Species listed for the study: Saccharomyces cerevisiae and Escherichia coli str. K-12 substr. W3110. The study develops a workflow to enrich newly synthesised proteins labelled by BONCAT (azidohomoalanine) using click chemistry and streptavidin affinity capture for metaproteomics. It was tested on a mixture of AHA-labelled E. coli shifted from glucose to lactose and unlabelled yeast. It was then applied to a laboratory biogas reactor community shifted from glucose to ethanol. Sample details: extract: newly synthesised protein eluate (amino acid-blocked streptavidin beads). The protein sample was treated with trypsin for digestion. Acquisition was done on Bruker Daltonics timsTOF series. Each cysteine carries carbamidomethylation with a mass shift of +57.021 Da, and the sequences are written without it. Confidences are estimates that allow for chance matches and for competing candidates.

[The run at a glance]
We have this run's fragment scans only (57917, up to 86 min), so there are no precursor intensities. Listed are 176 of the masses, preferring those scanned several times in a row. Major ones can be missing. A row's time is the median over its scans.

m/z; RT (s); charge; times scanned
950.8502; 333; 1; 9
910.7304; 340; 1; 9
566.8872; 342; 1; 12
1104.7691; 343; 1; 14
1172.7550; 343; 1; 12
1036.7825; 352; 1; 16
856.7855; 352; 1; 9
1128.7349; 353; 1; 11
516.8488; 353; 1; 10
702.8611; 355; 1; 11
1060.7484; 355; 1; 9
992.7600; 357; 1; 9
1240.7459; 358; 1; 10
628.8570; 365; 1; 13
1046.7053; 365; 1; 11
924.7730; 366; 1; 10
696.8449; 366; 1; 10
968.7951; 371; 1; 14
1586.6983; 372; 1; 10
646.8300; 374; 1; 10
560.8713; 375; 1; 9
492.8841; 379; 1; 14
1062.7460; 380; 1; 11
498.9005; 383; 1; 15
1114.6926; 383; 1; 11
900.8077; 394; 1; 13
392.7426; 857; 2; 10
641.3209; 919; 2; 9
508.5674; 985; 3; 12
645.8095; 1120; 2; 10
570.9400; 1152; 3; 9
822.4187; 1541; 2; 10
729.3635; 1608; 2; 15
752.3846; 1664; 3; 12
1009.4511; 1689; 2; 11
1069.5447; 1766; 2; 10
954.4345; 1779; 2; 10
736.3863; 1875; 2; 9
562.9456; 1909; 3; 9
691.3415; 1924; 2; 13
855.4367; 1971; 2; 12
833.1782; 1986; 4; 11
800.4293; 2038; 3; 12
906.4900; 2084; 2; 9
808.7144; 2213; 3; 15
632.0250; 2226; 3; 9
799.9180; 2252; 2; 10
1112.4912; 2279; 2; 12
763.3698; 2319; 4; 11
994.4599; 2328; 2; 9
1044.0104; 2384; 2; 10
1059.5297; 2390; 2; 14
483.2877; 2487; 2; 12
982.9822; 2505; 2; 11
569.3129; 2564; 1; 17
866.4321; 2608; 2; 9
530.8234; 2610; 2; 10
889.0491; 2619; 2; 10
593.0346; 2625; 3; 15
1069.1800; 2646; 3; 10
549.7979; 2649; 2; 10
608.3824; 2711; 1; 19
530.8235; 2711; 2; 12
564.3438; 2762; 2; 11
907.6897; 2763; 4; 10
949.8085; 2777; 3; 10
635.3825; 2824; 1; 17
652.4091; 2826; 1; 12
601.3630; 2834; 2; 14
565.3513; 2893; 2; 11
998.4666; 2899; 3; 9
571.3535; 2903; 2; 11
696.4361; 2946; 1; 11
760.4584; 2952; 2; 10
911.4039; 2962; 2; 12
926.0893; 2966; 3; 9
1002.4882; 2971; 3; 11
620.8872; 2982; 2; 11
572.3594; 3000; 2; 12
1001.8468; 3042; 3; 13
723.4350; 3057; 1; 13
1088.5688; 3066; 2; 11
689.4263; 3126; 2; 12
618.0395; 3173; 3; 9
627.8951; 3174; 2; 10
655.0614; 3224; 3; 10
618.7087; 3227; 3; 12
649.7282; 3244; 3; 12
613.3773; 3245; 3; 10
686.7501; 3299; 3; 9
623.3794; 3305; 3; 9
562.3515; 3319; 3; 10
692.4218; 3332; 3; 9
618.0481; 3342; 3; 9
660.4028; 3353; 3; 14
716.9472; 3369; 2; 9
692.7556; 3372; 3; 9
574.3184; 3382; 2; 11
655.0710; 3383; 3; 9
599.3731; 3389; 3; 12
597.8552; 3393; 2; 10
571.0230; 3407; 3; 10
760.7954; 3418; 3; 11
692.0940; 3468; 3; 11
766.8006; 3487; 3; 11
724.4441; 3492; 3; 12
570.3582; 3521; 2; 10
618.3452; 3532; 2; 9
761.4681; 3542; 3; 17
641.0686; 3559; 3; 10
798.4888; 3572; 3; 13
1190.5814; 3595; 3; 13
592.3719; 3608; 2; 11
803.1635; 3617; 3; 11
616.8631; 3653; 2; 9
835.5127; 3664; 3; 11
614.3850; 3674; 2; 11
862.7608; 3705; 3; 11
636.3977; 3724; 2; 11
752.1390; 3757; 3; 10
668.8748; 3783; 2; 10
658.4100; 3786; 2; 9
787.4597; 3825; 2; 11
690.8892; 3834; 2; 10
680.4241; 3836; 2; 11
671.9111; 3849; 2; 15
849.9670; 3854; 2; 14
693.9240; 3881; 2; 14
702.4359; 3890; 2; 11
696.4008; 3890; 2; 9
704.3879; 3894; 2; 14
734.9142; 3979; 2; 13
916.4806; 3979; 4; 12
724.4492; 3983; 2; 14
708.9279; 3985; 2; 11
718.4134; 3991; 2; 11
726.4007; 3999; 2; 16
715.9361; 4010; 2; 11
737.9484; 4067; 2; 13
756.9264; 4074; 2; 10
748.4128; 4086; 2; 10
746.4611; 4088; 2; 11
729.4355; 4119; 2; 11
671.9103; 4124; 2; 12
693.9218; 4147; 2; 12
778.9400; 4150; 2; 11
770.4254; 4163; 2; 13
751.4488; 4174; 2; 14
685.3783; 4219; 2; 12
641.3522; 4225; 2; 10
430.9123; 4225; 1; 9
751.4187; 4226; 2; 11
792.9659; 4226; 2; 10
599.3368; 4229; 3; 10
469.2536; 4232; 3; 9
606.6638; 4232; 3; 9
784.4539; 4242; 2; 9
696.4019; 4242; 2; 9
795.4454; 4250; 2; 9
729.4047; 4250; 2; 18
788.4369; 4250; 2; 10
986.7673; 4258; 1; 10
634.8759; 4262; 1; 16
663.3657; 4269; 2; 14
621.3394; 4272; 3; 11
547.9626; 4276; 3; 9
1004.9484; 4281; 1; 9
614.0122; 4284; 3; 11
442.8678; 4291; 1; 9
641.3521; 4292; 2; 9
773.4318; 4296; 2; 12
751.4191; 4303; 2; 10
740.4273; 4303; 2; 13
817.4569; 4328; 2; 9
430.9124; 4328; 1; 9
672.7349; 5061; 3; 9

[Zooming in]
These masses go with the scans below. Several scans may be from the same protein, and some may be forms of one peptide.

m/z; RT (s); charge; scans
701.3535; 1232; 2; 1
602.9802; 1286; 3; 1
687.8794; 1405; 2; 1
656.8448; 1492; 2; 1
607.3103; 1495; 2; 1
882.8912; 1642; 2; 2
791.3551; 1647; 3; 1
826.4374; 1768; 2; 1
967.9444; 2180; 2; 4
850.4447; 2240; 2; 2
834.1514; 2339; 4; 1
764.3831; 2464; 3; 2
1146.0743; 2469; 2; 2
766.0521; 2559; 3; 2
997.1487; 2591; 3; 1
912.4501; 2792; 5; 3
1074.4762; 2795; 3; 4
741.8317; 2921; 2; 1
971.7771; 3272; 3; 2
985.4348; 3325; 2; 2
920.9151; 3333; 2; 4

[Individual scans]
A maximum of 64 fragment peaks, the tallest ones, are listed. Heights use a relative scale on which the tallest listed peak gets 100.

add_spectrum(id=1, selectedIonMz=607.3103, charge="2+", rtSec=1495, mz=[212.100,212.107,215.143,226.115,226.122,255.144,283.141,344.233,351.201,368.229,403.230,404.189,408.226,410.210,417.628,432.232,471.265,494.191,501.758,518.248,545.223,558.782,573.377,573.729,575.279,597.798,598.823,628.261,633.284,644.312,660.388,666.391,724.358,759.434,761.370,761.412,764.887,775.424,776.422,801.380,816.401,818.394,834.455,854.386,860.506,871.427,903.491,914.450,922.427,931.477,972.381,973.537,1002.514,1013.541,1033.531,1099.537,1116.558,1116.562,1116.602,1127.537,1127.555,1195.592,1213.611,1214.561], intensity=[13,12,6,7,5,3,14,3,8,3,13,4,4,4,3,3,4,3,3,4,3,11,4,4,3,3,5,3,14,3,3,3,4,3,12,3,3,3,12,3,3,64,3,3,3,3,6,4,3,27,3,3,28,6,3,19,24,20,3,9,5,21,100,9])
Candidate: PNALGKDDEVR (confidence 99%)
Assigned peaks: 212.100 -> b2 | 255.144 -> a3 | 283.141 -> b3 | 403.230 -> y3 | 501.758 -> y9^2+ | 518.248 -> y4 | 558.782 -> y10^2+ | 633.284 -> y5 | 761.370 -> y6 | 801.380 -> y7-17 | 818.394 -> y7 | 914.450 -> y8-17 | 922.427 -> b9-18 | 931.477 -> y8 | 1002.514 -> y9 | 1099.537 -> y10-17 | 1116.562 -> y10 | 1213.611 -> parent

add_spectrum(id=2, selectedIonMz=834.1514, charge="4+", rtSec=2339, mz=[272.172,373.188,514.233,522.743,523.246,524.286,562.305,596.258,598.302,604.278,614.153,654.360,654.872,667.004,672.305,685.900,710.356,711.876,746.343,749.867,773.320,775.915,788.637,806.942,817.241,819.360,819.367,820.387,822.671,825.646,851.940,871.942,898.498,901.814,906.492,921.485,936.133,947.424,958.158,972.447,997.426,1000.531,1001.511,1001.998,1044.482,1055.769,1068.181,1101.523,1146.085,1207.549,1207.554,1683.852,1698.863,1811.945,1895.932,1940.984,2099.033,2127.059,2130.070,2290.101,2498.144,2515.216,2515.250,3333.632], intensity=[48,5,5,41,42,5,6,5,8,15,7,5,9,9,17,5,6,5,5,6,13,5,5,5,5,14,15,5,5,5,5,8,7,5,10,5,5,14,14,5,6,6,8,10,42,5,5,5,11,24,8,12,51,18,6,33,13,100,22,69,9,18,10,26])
Candidate: VKPIRDEDGLAIDFEIEGEYPQFGNNDPR (confidence 90%)
Assigned peaks: 272.172 -> y2 | 373.188 -> int PQF | 514.233 -> y9-17^2+ | 522.743 -> y9^2+ | 523.246 -> y9^2+ M+1 | 562.305 -> b10^2+ | 604.278 -> y10^2+ | 654.360 -> b12^2+ | 672.305 -> y6 | 711.876 -> b13^2+ | 819.367 -> y7 | 906.492 -> b16^2+ | 947.424 -> y8 | 1044.482 -> y9 | 1207.549 -> y10 | 1698.863 -> b15 | 1811.945 -> b16 | 1940.984 -> b17 | 2127.059 -> b19 | 2290.101 -> b20 | 2515.250 -> b22

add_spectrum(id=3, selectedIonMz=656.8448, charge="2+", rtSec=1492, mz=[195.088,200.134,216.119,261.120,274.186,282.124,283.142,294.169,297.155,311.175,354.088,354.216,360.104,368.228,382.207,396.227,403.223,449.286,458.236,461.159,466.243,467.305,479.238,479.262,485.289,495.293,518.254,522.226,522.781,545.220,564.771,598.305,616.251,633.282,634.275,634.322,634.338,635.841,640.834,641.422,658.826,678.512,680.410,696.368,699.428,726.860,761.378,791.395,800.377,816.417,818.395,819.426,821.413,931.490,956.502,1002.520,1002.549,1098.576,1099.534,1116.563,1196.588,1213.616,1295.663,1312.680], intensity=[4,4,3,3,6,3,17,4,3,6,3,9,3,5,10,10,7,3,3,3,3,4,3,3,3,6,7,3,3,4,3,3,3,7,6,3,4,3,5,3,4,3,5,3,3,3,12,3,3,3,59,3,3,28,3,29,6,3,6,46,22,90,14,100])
Against scan 1, the neutral mass is about 99.07 Da heavier. Recurring here: that scan's y3, y4, y5, y6, y7, y8, y9 and y10. Moved by the same mass: that scan's b2 to 311.175 (b3 here), b3 to 382.207 (b4 here).
Candidate: VPNALGKDDEVR (confidence 99%)
Assigned peaks: 274.186 -> y2 | 283.142 -> int PNA | 311.175 -> b3 | 360.104 -> int DDE | 382.207 -> b4 | 403.223 -> y3 | 466.243 -> y8^2+ | 495.293 -> b5 | 518.254 -> y4 | 598.305 -> y11-18^2+ | 616.251 -> y5-17 | 633.282 -> y5 | 680.410 -> b7 | 761.378 -> y6 | 800.377 -> y7-18 | 818.395 -> y7 | 931.490 -> y8 | 1002.520 -> y9 | 1099.534 -> y10-17 | 1116.563 -> y10 | 1196.588 -> y11-17 | 1213.616 -> y11 | 1312.680 -> parent

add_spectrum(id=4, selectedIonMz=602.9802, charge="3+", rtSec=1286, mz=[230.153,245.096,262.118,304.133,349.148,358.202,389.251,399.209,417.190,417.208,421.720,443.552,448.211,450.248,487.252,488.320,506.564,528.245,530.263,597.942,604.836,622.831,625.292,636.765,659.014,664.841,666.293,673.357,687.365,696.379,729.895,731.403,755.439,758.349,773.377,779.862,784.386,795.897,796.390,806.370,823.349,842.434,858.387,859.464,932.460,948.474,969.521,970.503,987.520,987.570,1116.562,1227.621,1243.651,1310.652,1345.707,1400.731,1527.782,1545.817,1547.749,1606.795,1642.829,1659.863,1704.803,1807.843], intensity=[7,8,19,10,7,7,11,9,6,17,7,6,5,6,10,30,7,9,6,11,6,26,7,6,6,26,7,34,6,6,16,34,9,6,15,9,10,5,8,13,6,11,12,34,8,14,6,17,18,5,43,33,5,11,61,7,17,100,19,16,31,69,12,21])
Candidate: FNSLTKEQQQDVITR (confidence 99%)
Assigned peaks: 245.096 -> b2-17 | 262.118 -> b2 | 349.148 -> b3 | 389.251 -> y3 | 421.720 -> y7-17^2+ | 487.252 -> int TKEQ | 488.320 -> y4 | 530.263 -> b9-17^2+ | 622.831 -> y10^2+ | 664.841 -> y11-17^2+ | 673.357 -> y11^2+ | 729.895 -> y12^2+ | 731.403 -> y6 | 842.434 -> y7-17 | 859.464 -> y7 | 948.474 -> b8 | 969.521 -> y8-18 | 970.503 -> y8-17 | 987.520 -> y8 | 1116.562 -> y9 | 1227.621 -> y10-17 | 1345.707 -> y11 | 1545.817 -> y13 | 1642.829 -> y14-17 | 1659.863 -> y14

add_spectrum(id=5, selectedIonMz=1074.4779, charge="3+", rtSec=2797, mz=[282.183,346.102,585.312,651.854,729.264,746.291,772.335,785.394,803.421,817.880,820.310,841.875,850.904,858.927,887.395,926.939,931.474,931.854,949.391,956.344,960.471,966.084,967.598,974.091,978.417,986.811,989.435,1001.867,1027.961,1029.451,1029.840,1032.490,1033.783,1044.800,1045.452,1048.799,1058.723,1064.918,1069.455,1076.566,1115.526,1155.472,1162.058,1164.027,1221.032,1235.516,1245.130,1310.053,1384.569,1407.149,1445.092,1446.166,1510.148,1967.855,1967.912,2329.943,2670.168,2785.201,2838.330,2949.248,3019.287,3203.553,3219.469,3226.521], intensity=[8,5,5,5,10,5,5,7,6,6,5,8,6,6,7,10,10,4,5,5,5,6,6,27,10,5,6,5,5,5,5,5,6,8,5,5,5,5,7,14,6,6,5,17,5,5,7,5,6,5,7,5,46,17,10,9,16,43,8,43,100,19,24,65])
Candidate: VSIDTSSLQYENDDLMRPDFNNDDYAIA (confidence 90%)
Assigned peaks: 282.183 -> b3-18 | 785.394 -> b8-18 | 803.421 -> b8 | 931.474 -> b9 | 1164.027 -> b20^2+ | 1221.032 -> b21^2+ | 1310.053 -> y22^2+ | 1384.569 -> b24-17^2+ | 1510.148 -> b26^2+ | 1967.912 -> b17 | 2670.168 -> b23 | 2785.201 -> b24 | 3019.287 -> b26

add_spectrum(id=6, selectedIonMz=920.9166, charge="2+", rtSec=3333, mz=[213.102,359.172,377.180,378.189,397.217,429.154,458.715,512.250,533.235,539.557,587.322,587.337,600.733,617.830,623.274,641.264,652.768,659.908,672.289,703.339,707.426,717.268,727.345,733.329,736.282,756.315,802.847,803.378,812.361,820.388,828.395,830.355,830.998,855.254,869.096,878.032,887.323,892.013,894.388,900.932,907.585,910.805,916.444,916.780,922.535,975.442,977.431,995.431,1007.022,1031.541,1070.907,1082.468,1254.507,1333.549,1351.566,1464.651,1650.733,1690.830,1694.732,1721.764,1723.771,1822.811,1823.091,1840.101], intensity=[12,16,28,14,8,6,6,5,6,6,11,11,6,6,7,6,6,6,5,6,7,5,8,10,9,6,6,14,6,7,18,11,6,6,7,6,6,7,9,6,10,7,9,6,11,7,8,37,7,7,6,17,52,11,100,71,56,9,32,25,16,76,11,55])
Candidate: TPEYDELFSGDPIWAT (confidence 85%)
Assigned peaks: 359.172 -> y3-18 | 377.180 -> y3 | 512.250 -> int DPIW | 587.322 -> y5 | 717.268 -> b6-18 | 828.395 -> y8-18 | 830.355 -> b7-18 | 975.442 -> y9-18 | 977.431 -> b8-18 | 995.431 -> b8 | 1082.468 -> b9 | 1254.507 -> b11 | 1333.549 -> b12-18 | 1351.566 -> b12 | 1464.651 -> b13 | 1650.733 -> b14 | 1721.764 -> b15

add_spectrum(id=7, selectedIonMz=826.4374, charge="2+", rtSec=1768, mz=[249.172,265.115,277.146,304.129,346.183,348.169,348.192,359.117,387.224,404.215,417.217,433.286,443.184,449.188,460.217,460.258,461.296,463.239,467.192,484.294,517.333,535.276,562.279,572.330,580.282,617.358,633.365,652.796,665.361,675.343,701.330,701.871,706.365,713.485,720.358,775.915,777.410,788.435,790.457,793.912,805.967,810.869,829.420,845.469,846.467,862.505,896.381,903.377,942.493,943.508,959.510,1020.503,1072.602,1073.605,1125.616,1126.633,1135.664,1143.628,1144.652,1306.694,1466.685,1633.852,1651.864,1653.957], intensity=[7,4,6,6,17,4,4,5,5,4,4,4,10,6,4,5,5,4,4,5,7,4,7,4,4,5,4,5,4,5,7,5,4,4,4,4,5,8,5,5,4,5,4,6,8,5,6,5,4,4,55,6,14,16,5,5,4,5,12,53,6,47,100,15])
Candidate: TMLYAINGGVDEKLK (confidence 99%)
Assigned peaks: 346.183 -> b3 | 348.192 -> int LYA | 517.333 -> y4 | 562.279 -> b5-18 | 572.330 -> y11^2+ | 580.282 -> b5 | 675.343 -> b6-18 | 701.871 -> y13-17^2+ | 775.915 -> y14^2+ | 845.469 -> y8 | 942.493 -> y9-17 | 959.510 -> y9 | 1020.503 -> b10 | 1072.602 -> y10 | 1073.605 -> y10 M+1 | 1125.616 -> y11-18 | 1143.628 -> y11 | 1306.694 -> y12 | 1651.864 -> parent

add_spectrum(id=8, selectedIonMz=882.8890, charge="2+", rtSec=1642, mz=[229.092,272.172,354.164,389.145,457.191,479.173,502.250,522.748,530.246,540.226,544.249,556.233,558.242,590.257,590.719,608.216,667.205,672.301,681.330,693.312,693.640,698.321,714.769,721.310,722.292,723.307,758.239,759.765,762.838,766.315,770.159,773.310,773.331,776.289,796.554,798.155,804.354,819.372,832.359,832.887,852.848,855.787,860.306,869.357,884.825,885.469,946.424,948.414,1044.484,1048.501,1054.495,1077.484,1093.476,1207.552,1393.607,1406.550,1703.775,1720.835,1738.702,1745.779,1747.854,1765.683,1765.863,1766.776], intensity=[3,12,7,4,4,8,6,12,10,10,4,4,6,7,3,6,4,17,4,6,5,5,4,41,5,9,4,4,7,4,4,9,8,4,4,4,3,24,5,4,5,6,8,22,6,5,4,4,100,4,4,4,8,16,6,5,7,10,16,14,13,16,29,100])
Compared with scan 2, the neutral mass is about 1568.81 Da lighter. Recurring here: scan 2's y2, y6, y7, y9, y9^2+ and y10. Moved by the same mass: scan 2's b19 to 558.242 (b5 here), b22 to 946.424 (b8 here).
Candidate: EIEGEYPQFGNNDPR (confidence 75%)
Assigned peaks: 272.172 -> y2 | 354.164 -> b3-18 | 522.748 -> y9^2+ | 530.246 -> a5 | 540.226 -> b5-18 | 544.249 -> int PQFGN | 558.242 -> b5 | 672.301 -> y6 | 693.312 -> a6 | 721.310 -> b6 | 819.372 -> y7 | 946.424 -> b8 | 1044.484 -> y9 | 1093.476 -> b9 | 1207.552 -> y10 | 1393.607 -> y12

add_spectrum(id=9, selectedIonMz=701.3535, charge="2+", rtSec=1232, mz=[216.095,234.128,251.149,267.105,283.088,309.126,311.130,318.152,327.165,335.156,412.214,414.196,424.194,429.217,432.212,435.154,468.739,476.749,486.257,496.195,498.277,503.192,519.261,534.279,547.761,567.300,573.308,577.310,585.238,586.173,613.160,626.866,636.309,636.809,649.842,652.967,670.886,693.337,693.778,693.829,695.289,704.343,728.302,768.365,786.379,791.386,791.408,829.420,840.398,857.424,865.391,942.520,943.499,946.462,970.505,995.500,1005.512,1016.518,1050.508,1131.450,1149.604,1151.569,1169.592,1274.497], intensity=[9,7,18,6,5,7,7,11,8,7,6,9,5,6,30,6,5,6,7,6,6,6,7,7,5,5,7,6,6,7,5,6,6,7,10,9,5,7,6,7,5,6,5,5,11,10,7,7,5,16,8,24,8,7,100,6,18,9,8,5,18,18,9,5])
Candidate: LHTYRDAIPTQS (confidence 99%)
Assigned peaks: 216.095 -> y2-18 | 251.149 -> b2 | 327.165 -> int PTQ | 335.156 -> y3 | 414.196 -> y4-18 | 429.217 -> b7^2+ | 432.212 -> y4 | 476.749 -> b8-18^2+ | 534.279 -> b9^2+ | 636.309 -> y11-17^2+ | 636.809 -> y11-17^2+ M+1 | 768.365 -> b6-18 | 786.379 -> b6 | 840.398 -> b7-17 | 857.424 -> b7 | 970.505 -> b8 | 1050.508 -> y9 | 1151.569 -> y10

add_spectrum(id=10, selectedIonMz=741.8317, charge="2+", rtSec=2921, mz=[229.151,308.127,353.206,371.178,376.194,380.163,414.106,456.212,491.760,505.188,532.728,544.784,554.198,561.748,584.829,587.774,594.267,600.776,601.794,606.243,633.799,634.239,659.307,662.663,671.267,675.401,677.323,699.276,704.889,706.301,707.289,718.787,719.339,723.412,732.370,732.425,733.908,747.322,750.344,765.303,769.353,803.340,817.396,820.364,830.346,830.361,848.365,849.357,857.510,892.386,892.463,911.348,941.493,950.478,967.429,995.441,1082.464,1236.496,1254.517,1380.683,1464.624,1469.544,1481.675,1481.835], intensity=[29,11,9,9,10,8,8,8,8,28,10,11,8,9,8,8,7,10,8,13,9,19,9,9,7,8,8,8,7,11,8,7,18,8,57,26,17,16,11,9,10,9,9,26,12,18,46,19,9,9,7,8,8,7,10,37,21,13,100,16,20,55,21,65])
Against scan 6, this peptide measures about 358.17 Da lighter. Shared peaks include scan 6's b8, b9 and b11. Shifted by that mass: that scan's y5 to 229.151 (y2 here).
Candidate: TPEYDELFSGDPI (confidence 75%)
Assigned peaks: 229.151 -> y2 | 606.243 -> b5 | 634.239 -> int PEYDE | 747.322 -> int PEYDEL | 830.361 -> b7-18 | 848.365 -> b7 | 995.441 -> b8 | 1082.464 -> b9 | 1236.496 -> b11-18 | 1254.517 -> b11

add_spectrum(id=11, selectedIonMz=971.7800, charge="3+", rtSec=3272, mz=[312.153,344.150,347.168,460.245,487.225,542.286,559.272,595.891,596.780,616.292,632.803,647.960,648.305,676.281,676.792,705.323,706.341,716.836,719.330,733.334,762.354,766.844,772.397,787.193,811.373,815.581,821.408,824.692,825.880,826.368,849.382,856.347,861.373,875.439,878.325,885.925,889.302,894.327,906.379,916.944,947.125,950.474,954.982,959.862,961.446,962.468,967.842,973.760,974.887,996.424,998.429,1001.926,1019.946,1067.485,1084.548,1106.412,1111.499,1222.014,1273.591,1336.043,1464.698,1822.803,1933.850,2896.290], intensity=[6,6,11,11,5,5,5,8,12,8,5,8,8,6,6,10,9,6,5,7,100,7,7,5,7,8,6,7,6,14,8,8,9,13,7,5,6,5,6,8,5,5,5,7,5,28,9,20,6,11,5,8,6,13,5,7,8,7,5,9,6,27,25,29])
Candidate: TPEYDELFSGDPIWATESIGGMGLDGR (confidence 90%)
Assigned peaks: 347.168 -> y3 | 460.245 -> y4 | 596.780 -> y12^2+ | 648.305 -> y6 | 705.323 -> y7 | 716.836 -> y14-17^2+ | 762.354 -> y8 | 821.408 -> y16-18^2+ | 875.439 -> y9 | 962.468 -> y10 | 1822.803 -> b16 | 1933.850 -> b17-18

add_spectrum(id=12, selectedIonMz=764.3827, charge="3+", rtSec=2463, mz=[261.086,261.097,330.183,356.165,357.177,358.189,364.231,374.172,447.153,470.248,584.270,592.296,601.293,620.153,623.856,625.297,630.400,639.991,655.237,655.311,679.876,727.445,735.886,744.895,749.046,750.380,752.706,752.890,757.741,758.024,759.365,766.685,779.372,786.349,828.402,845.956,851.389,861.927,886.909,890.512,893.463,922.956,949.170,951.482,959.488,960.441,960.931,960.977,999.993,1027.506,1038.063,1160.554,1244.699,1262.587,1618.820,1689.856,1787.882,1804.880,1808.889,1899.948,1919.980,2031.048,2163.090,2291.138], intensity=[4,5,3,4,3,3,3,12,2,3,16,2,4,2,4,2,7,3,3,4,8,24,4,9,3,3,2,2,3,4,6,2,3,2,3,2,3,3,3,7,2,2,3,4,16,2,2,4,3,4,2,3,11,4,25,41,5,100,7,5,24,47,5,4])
Candidate: EMLLDAMENPEKYPQLTIR (confidence 99%)
Assigned peaks: 261.086 -> b2 | 356.165 -> b3-18 | 364.231 -> y6^2+ | 374.172 -> b3 | 447.153 -> int DAME | 584.270 -> b5-18 | 630.400 -> y5 | 639.991 -> y16^3+ | 655.311 -> b6-18 | 679.876 -> y11^2+ | 727.445 -> y6 | 735.886 -> y12-17^2+ | 786.349 -> b7-18 | 886.909 -> b15-17^2+ | 890.512 -> y7 | 959.488 -> y16^2+ | 1244.699 -> y10 | 1618.820 -> y13 | 1689.856 -> y14 | 1787.882 -> y15-17 | 1804.880 -> y15 | 1899.948 -> y16-18 | 2031.048 -> y17 | 2291.138 -> parent

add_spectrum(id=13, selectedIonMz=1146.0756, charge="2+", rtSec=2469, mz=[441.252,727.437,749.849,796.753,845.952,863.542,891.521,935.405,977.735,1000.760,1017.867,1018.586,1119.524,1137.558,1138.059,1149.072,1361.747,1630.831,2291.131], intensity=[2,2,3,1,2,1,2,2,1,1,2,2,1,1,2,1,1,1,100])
Candidate: EMLLDAMENPEKYPQLTIR (confidence 60%)
Assigned peaks: 727.437 -> y6 | 1018.586 -> y8 | 1137.558 -> parent-17^2+ | 1138.059 -> parent-17^2+ M+1 | 2291.131 -> parent

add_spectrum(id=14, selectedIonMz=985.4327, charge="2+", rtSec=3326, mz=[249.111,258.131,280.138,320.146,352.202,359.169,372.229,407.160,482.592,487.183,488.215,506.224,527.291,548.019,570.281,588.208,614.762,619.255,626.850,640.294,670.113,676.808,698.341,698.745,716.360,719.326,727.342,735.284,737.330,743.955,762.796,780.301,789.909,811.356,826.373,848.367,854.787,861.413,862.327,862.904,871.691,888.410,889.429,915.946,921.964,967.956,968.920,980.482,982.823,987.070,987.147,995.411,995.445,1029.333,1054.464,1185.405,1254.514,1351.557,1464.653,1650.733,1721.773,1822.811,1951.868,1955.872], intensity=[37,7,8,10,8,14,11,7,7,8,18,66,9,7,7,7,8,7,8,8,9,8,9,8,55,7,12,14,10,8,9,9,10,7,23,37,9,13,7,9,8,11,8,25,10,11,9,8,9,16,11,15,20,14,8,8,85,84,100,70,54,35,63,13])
Relative to scan 6, this peptide measures about 129.03 Da heavier. The peaks in common include that scan's b8, b11, b12, b13, b14 and b15. Shifted by that mass: scan 6's y3 to 506.224 (y4 here), y5 to 716.360 (y6 here).
Candidate: TPEYDELFSGDPIWATE (confidence 98%)
Assigned peaks: 249.111 -> y2 | 320.146 -> y3 | 359.169 -> int WAT | 488.215 -> y4-18 | 506.224 -> y4 | 716.360 -> y6 | 735.284 -> b6 | 848.367 -> b7 | 888.410 -> y8 | 995.445 -> b8 | 1254.514 -> b11 | 1351.557 -> b12 | 1464.653 -> b13 | 1650.733 -> b14 | 1721.773 -> b15 | 1822.811 -> b16

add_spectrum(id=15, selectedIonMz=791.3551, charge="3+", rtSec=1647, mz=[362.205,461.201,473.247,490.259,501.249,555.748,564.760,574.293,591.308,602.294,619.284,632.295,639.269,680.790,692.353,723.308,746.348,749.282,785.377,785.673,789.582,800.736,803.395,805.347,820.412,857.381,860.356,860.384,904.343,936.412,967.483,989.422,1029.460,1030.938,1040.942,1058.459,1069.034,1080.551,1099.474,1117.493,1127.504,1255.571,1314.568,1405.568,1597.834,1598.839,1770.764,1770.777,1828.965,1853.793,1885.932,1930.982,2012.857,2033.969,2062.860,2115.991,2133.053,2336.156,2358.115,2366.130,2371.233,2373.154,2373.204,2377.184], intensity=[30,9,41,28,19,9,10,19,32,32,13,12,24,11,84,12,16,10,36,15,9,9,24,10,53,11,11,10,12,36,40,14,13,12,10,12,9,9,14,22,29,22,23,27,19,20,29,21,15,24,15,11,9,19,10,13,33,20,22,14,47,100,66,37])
Candidate: SGIGWTGSGGEQQCFQTTGAQSK (confidence 99%)
Assigned peaks: 362.205 -> y3 | 473.247 -> a5 | 490.259 -> y5 | 501.249 -> b5 | 555.748 -> y10-17^2+ | 574.293 -> y6-17 | 591.308 -> y6 | 602.294 -> b6 | 619.284 -> y11-18^2+ | 692.353 -> y7 | 746.348 -> b8 | 785.673 -> parent-17^3+ | 803.395 -> y8-17 | 805.347 -> y15-17^2+ | 820.412 -> y8 | 857.381 -> y16^2+ | 860.384 -> b10 | 936.412 -> y18^2+ | 967.483 -> y9 | 989.422 -> b11 | 1029.460 -> y19^2+ | 1099.474 -> b12-18 | 1117.493 -> b12 | 1127.504 -> y10 | 1255.571 -> y11 | 1405.568 -> b14 | 1770.777 -> y17 | 1853.793 -> y18-18

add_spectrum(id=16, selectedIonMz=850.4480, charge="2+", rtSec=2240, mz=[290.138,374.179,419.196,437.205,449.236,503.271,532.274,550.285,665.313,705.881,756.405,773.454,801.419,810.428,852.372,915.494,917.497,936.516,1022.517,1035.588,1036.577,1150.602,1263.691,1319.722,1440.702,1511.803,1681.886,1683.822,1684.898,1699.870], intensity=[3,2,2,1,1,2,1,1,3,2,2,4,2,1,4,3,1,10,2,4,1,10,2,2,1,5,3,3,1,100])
Candidate: TSTFLDVYIERDLK (confidence 99%)
Assigned peaks: 290.138 -> b3 | 419.196 -> b4-18 | 437.205 -> b4 | 449.236 -> int STFL | 532.274 -> b5-18 | 550.285 -> b5 | 665.313 -> b6 | 705.881 -> y11^2+ | 756.405 -> y12^2+ | 773.454 -> y6 | 936.516 -> y7 | 1022.517 -> b9-18 | 1035.588 -> y8 | 1150.602 -> y9 | 1263.691 -> y10 | 1440.702 -> b12 | 1511.803 -> y12

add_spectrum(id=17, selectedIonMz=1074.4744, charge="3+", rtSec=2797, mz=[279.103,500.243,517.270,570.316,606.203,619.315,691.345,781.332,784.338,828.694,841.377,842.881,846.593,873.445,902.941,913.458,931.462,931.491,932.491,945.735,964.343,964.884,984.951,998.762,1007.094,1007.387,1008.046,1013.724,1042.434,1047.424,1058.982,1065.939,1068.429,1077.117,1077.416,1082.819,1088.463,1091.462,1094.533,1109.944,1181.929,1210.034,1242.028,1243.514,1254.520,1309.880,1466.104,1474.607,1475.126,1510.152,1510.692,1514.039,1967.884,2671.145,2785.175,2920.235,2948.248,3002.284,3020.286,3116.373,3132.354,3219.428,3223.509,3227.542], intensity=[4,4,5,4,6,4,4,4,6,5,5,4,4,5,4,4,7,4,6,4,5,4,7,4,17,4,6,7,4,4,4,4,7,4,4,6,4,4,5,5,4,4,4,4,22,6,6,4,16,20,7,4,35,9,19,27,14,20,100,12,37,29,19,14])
Same precursor as scan 5 and at about the same time. Shared peaks include that scan's b9, b17, b24 and b26^2+.
Candidate: VSIDTSSLQYENDDLMRPDFNNDDYAIA (confidence 90%)
Assigned peaks: 781.332 -> y7 | 913.458 -> b9-18 | 931.462 -> b9 | 1042.434 -> y9 | 1094.533 -> b10 | 1254.520 -> y11 | 1466.104 -> b25-17^2+ | 1474.607 -> b25^2+ | 1510.152 -> b26^2+ | 1967.884 -> b17 | 2785.175 -> b24 | 2920.235 -> a25 | 2948.248 -> b25 | 3002.284 -> b26-17 | 3132.354 -> b27

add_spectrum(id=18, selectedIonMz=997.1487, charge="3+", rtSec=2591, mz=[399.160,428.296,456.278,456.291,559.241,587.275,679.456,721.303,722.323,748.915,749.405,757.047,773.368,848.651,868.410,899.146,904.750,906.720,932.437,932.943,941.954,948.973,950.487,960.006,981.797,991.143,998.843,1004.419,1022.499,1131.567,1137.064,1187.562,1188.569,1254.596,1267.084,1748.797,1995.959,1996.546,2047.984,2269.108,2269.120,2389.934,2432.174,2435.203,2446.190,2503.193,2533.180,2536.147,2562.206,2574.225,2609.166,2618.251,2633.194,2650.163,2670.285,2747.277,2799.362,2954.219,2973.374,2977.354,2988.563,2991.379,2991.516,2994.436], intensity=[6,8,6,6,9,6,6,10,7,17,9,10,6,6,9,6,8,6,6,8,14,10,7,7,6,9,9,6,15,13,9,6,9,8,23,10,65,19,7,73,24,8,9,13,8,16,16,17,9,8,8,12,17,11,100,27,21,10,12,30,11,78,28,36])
Candidate: EIEGEYPQFGNNDPRVDDLAVDLVER (confidence 60%)
Assigned peaks: 721.303 -> b6 | 748.915 -> y13^2+ | 948.973 -> y17^2+ | 991.143 -> parent-18^3+ | 1022.499 -> y18^2+ | 2269.120 -> y20 | 2432.174 -> y21 | 2618.251 -> y23 | 2747.277 -> y24

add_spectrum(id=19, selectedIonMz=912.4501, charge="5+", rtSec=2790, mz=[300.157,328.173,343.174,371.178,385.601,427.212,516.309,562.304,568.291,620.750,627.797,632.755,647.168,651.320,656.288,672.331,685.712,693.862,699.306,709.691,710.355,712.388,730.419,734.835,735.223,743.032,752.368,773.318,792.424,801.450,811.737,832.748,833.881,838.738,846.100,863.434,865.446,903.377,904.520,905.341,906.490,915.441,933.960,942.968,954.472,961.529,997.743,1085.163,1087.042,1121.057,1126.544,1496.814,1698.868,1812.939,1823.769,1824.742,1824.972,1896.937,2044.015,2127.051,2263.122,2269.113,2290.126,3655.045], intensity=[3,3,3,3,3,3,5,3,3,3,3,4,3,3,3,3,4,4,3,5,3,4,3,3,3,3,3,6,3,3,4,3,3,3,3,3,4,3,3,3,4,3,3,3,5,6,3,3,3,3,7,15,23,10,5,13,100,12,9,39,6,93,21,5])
Compared with scan 2, this peptide measures about 1224.64 Da heavier. Shared peaks include scan 2's b10^2+, b15, b16^2+, b19 and b20. Moved by the same mass: that scan's y2 to 1496.814 (y13 here), y6 to 1896.937 (y17 here), y7 to 2044.015 (y18 here), y9 to 2269.113 (y20 here).
Candidate: VKPIRDEDGLAIDFEIEGEYPQFGNNDPRVDDLAVDLVER (confidence 90%)
Assigned peaks: 300.157 -> int AID | 516.309 -> y4 | 562.304 -> b10^2+ | 709.691 -> b19^3+ | 712.388 -> y6-18 | 730.419 -> y6 | 801.450 -> y7 | 863.434 -> y15^2+ | 906.490 -> b16^2+ | 1126.544 -> y20-17^2+ | 1496.814 -> y13 | 1698.868 -> b15 | 1896.937 -> y17 | 2044.015 -> y18 | 2127.051 -> b19 | 2269.113 -> y20 | 2290.126 -> b20

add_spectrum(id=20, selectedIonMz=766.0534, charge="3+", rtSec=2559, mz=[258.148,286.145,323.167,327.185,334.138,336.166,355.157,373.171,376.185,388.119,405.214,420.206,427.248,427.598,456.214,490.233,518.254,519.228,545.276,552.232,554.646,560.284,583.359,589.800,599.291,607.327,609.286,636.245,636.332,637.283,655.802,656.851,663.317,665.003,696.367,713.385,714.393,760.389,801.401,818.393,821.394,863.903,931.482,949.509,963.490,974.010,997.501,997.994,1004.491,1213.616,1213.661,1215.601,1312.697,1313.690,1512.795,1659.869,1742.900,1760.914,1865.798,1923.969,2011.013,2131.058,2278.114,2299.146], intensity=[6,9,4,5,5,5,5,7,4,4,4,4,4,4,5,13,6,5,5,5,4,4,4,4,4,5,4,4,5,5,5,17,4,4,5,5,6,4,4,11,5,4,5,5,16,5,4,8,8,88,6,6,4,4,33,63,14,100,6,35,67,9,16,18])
Relative to scan 3, this peptide measures about 983.46 Da heavier. Shared peaks include that scan's y4, y7, y8 and y11.
Candidate: DGISYTFSIVPNALGKDDEVR (confidence 99%)
Assigned peaks: 258.148 -> a3 | 286.145 -> b3 | 355.157 -> b4-18 | 373.171 -> b4 | 518.254 -> y4 | 609.286 -> a6 | 637.283 -> b6 | 656.851 -> y12^2+ | 713.385 -> y13^2+ | 760.389 -> parent-17^3+ | 818.393 -> y7 | 931.482 -> y8 | 997.501 -> y18-17^2+ | 997.994 -> y18-17^2+ M+1 | 1213.616 -> y11 | 1312.697 -> y12 | 1313.690 -> y12 M+1 | 1512.795 -> y14 | 1659.869 -> y15 | 1742.900 -> y16-18 | 1760.914 -> y16 | 1923.969 -> y17 | 2011.013 -> y18

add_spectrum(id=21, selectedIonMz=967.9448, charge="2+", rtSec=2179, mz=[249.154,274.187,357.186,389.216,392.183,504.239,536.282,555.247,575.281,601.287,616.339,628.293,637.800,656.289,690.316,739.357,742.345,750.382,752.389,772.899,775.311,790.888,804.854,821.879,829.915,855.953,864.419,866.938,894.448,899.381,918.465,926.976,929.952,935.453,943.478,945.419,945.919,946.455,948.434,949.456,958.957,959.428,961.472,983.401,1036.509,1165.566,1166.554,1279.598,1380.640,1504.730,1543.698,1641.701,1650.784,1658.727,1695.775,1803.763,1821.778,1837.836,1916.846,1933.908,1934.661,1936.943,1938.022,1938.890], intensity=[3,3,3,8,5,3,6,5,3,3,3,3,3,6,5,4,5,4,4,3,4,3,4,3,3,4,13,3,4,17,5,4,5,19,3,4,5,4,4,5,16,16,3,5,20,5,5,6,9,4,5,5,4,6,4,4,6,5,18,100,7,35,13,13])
Candidate: IYDYTNETANDVFDVR (confidence 99%)
Assigned peaks: 274.187 -> y2 | 389.216 -> y3 | 392.183 -> b3 | 536.282 -> y4 | 555.247 -> b4 | 656.289 -> b5 | 750.382 -> y6 | 864.419 -> y7 | 899.381 -> b7 | 935.453 -> y8 | 959.428 -> parent-17^2+ | 983.401 -> b8-17 | 1036.509 -> y9 | 1165.566 -> y10 | 1279.598 -> y11 | 1380.640 -> y12 | 1543.698 -> y13 | 1641.701 -> y14-17 | 1658.727 -> y14 | 1803.763 -> y15-18 | 1821.778 -> y15

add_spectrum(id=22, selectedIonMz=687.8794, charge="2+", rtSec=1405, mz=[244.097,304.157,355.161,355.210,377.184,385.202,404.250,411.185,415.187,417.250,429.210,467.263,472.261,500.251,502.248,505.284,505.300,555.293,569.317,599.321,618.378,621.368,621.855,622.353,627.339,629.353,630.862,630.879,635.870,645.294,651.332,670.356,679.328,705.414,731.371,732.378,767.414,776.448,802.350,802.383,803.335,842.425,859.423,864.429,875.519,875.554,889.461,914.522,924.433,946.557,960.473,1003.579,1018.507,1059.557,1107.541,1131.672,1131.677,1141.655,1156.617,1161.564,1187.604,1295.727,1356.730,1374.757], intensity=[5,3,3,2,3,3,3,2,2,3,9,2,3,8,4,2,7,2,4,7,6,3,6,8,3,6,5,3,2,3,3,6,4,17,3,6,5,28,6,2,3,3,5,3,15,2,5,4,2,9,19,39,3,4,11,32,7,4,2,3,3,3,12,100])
Candidate: DQKGAVASLTSVAK (confidence 99%)
Assigned peaks: 244.097 -> b2 | 355.161 -> b3-17 | 404.250 -> y4 | 429.210 -> b4 | 500.251 -> b5 | 505.300 -> y5 | 599.321 -> b6 | 618.378 -> y6 | 621.368 -> y13-18^2+ | 621.855 -> y13-17^2+ | 622.353 -> y13-17^2+ M+1 | 670.356 -> b7 | 705.414 -> y7 | 776.448 -> y8 | 875.519 -> y9 | 946.557 -> y10 | 1003.579 -> y11 | 1131.672 -> y12 | 1374.757 -> parent
Likely interfering peptide: VAVFTQGANAEAAK/2 at m/z 688.86, with 417.250 -> b4 | 731.371 -> y8 | 859.423 -> y9 | 960.473 -> y10 | 1107.541 -> y11

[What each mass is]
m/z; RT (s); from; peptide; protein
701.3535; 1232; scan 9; LHTYRDAIPTQS; pflB
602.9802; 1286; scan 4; FNSLTKEQQQDVITR; pflB
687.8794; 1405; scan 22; DQKGAVASLTSVAK; pflB
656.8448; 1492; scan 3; VPNALGKDDEVR; pflB
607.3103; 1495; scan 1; PNALGKDDEVR; pflB
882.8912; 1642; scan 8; EIEGEYPQFGNNDPR (uncertain); pflB, if the peptide is right
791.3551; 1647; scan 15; SGIGWTGSGGEQQCFQTTGAQSK; lamB
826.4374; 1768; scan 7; TMLYAINGGVDEKLK; pflB
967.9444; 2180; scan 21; IYDYTNETANDVFDVR; lamB
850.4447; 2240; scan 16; TSTFLDVYIERDLK; pflB
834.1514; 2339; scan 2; VKPIRDEDGLAIDFEIEGEYPQFGNNDPR; pflB
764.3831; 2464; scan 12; EMLLDAMENPEKYPQLTIR; pflB
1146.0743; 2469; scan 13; EMLLDAMENPEKYPQLTIR (uncertain); pflB, if the peptide is right
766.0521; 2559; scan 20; DGISYTFSIVPNALGKDDEVR; pflB
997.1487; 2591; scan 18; EIEGEYPQFGNNDPRVDDLAVDLVER (uncertain); pflB, if the peptide is right
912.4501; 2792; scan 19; VKPIRDEDGLAIDFEIEGEYPQFGNNDPRVDDLAVDLVER; pflB
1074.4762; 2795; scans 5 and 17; VSIDTSSLQYENDDLMRPDFNNDDYAIA; pflB
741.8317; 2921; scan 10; TPEYDELFSGDPI (uncertain); pflB, if the peptide is right
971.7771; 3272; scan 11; TPEYDELFSGDPIWATESIGGMGLDGR; pflB
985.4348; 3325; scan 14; TPEYDELFSGDPIWATE; pflB
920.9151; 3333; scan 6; TPEYDELFSGDPIWAT; pflB

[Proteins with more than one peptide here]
- Scans 1, 2, 3, 4, 5, 6, 7, 9, 11, 12, 14, 16, 17, 19, 20 and 22: 15 peptides of Formate acetyltransferase 1 (pflB, P09373). These scans cover residues 280-293, 321-347, 391-418, 442-456, 545-584, 592-603, 641-654, 662-682, 714-732 and 740-754 of its 760 residues. Scans 8, 10, 13 and 18 may belong here too.
- Scans 15 and 21: 2 peptides of Maltoporin (lamB, Q8X5W7). These scans cover residues 34-56 and 185-200 of its 446 residues.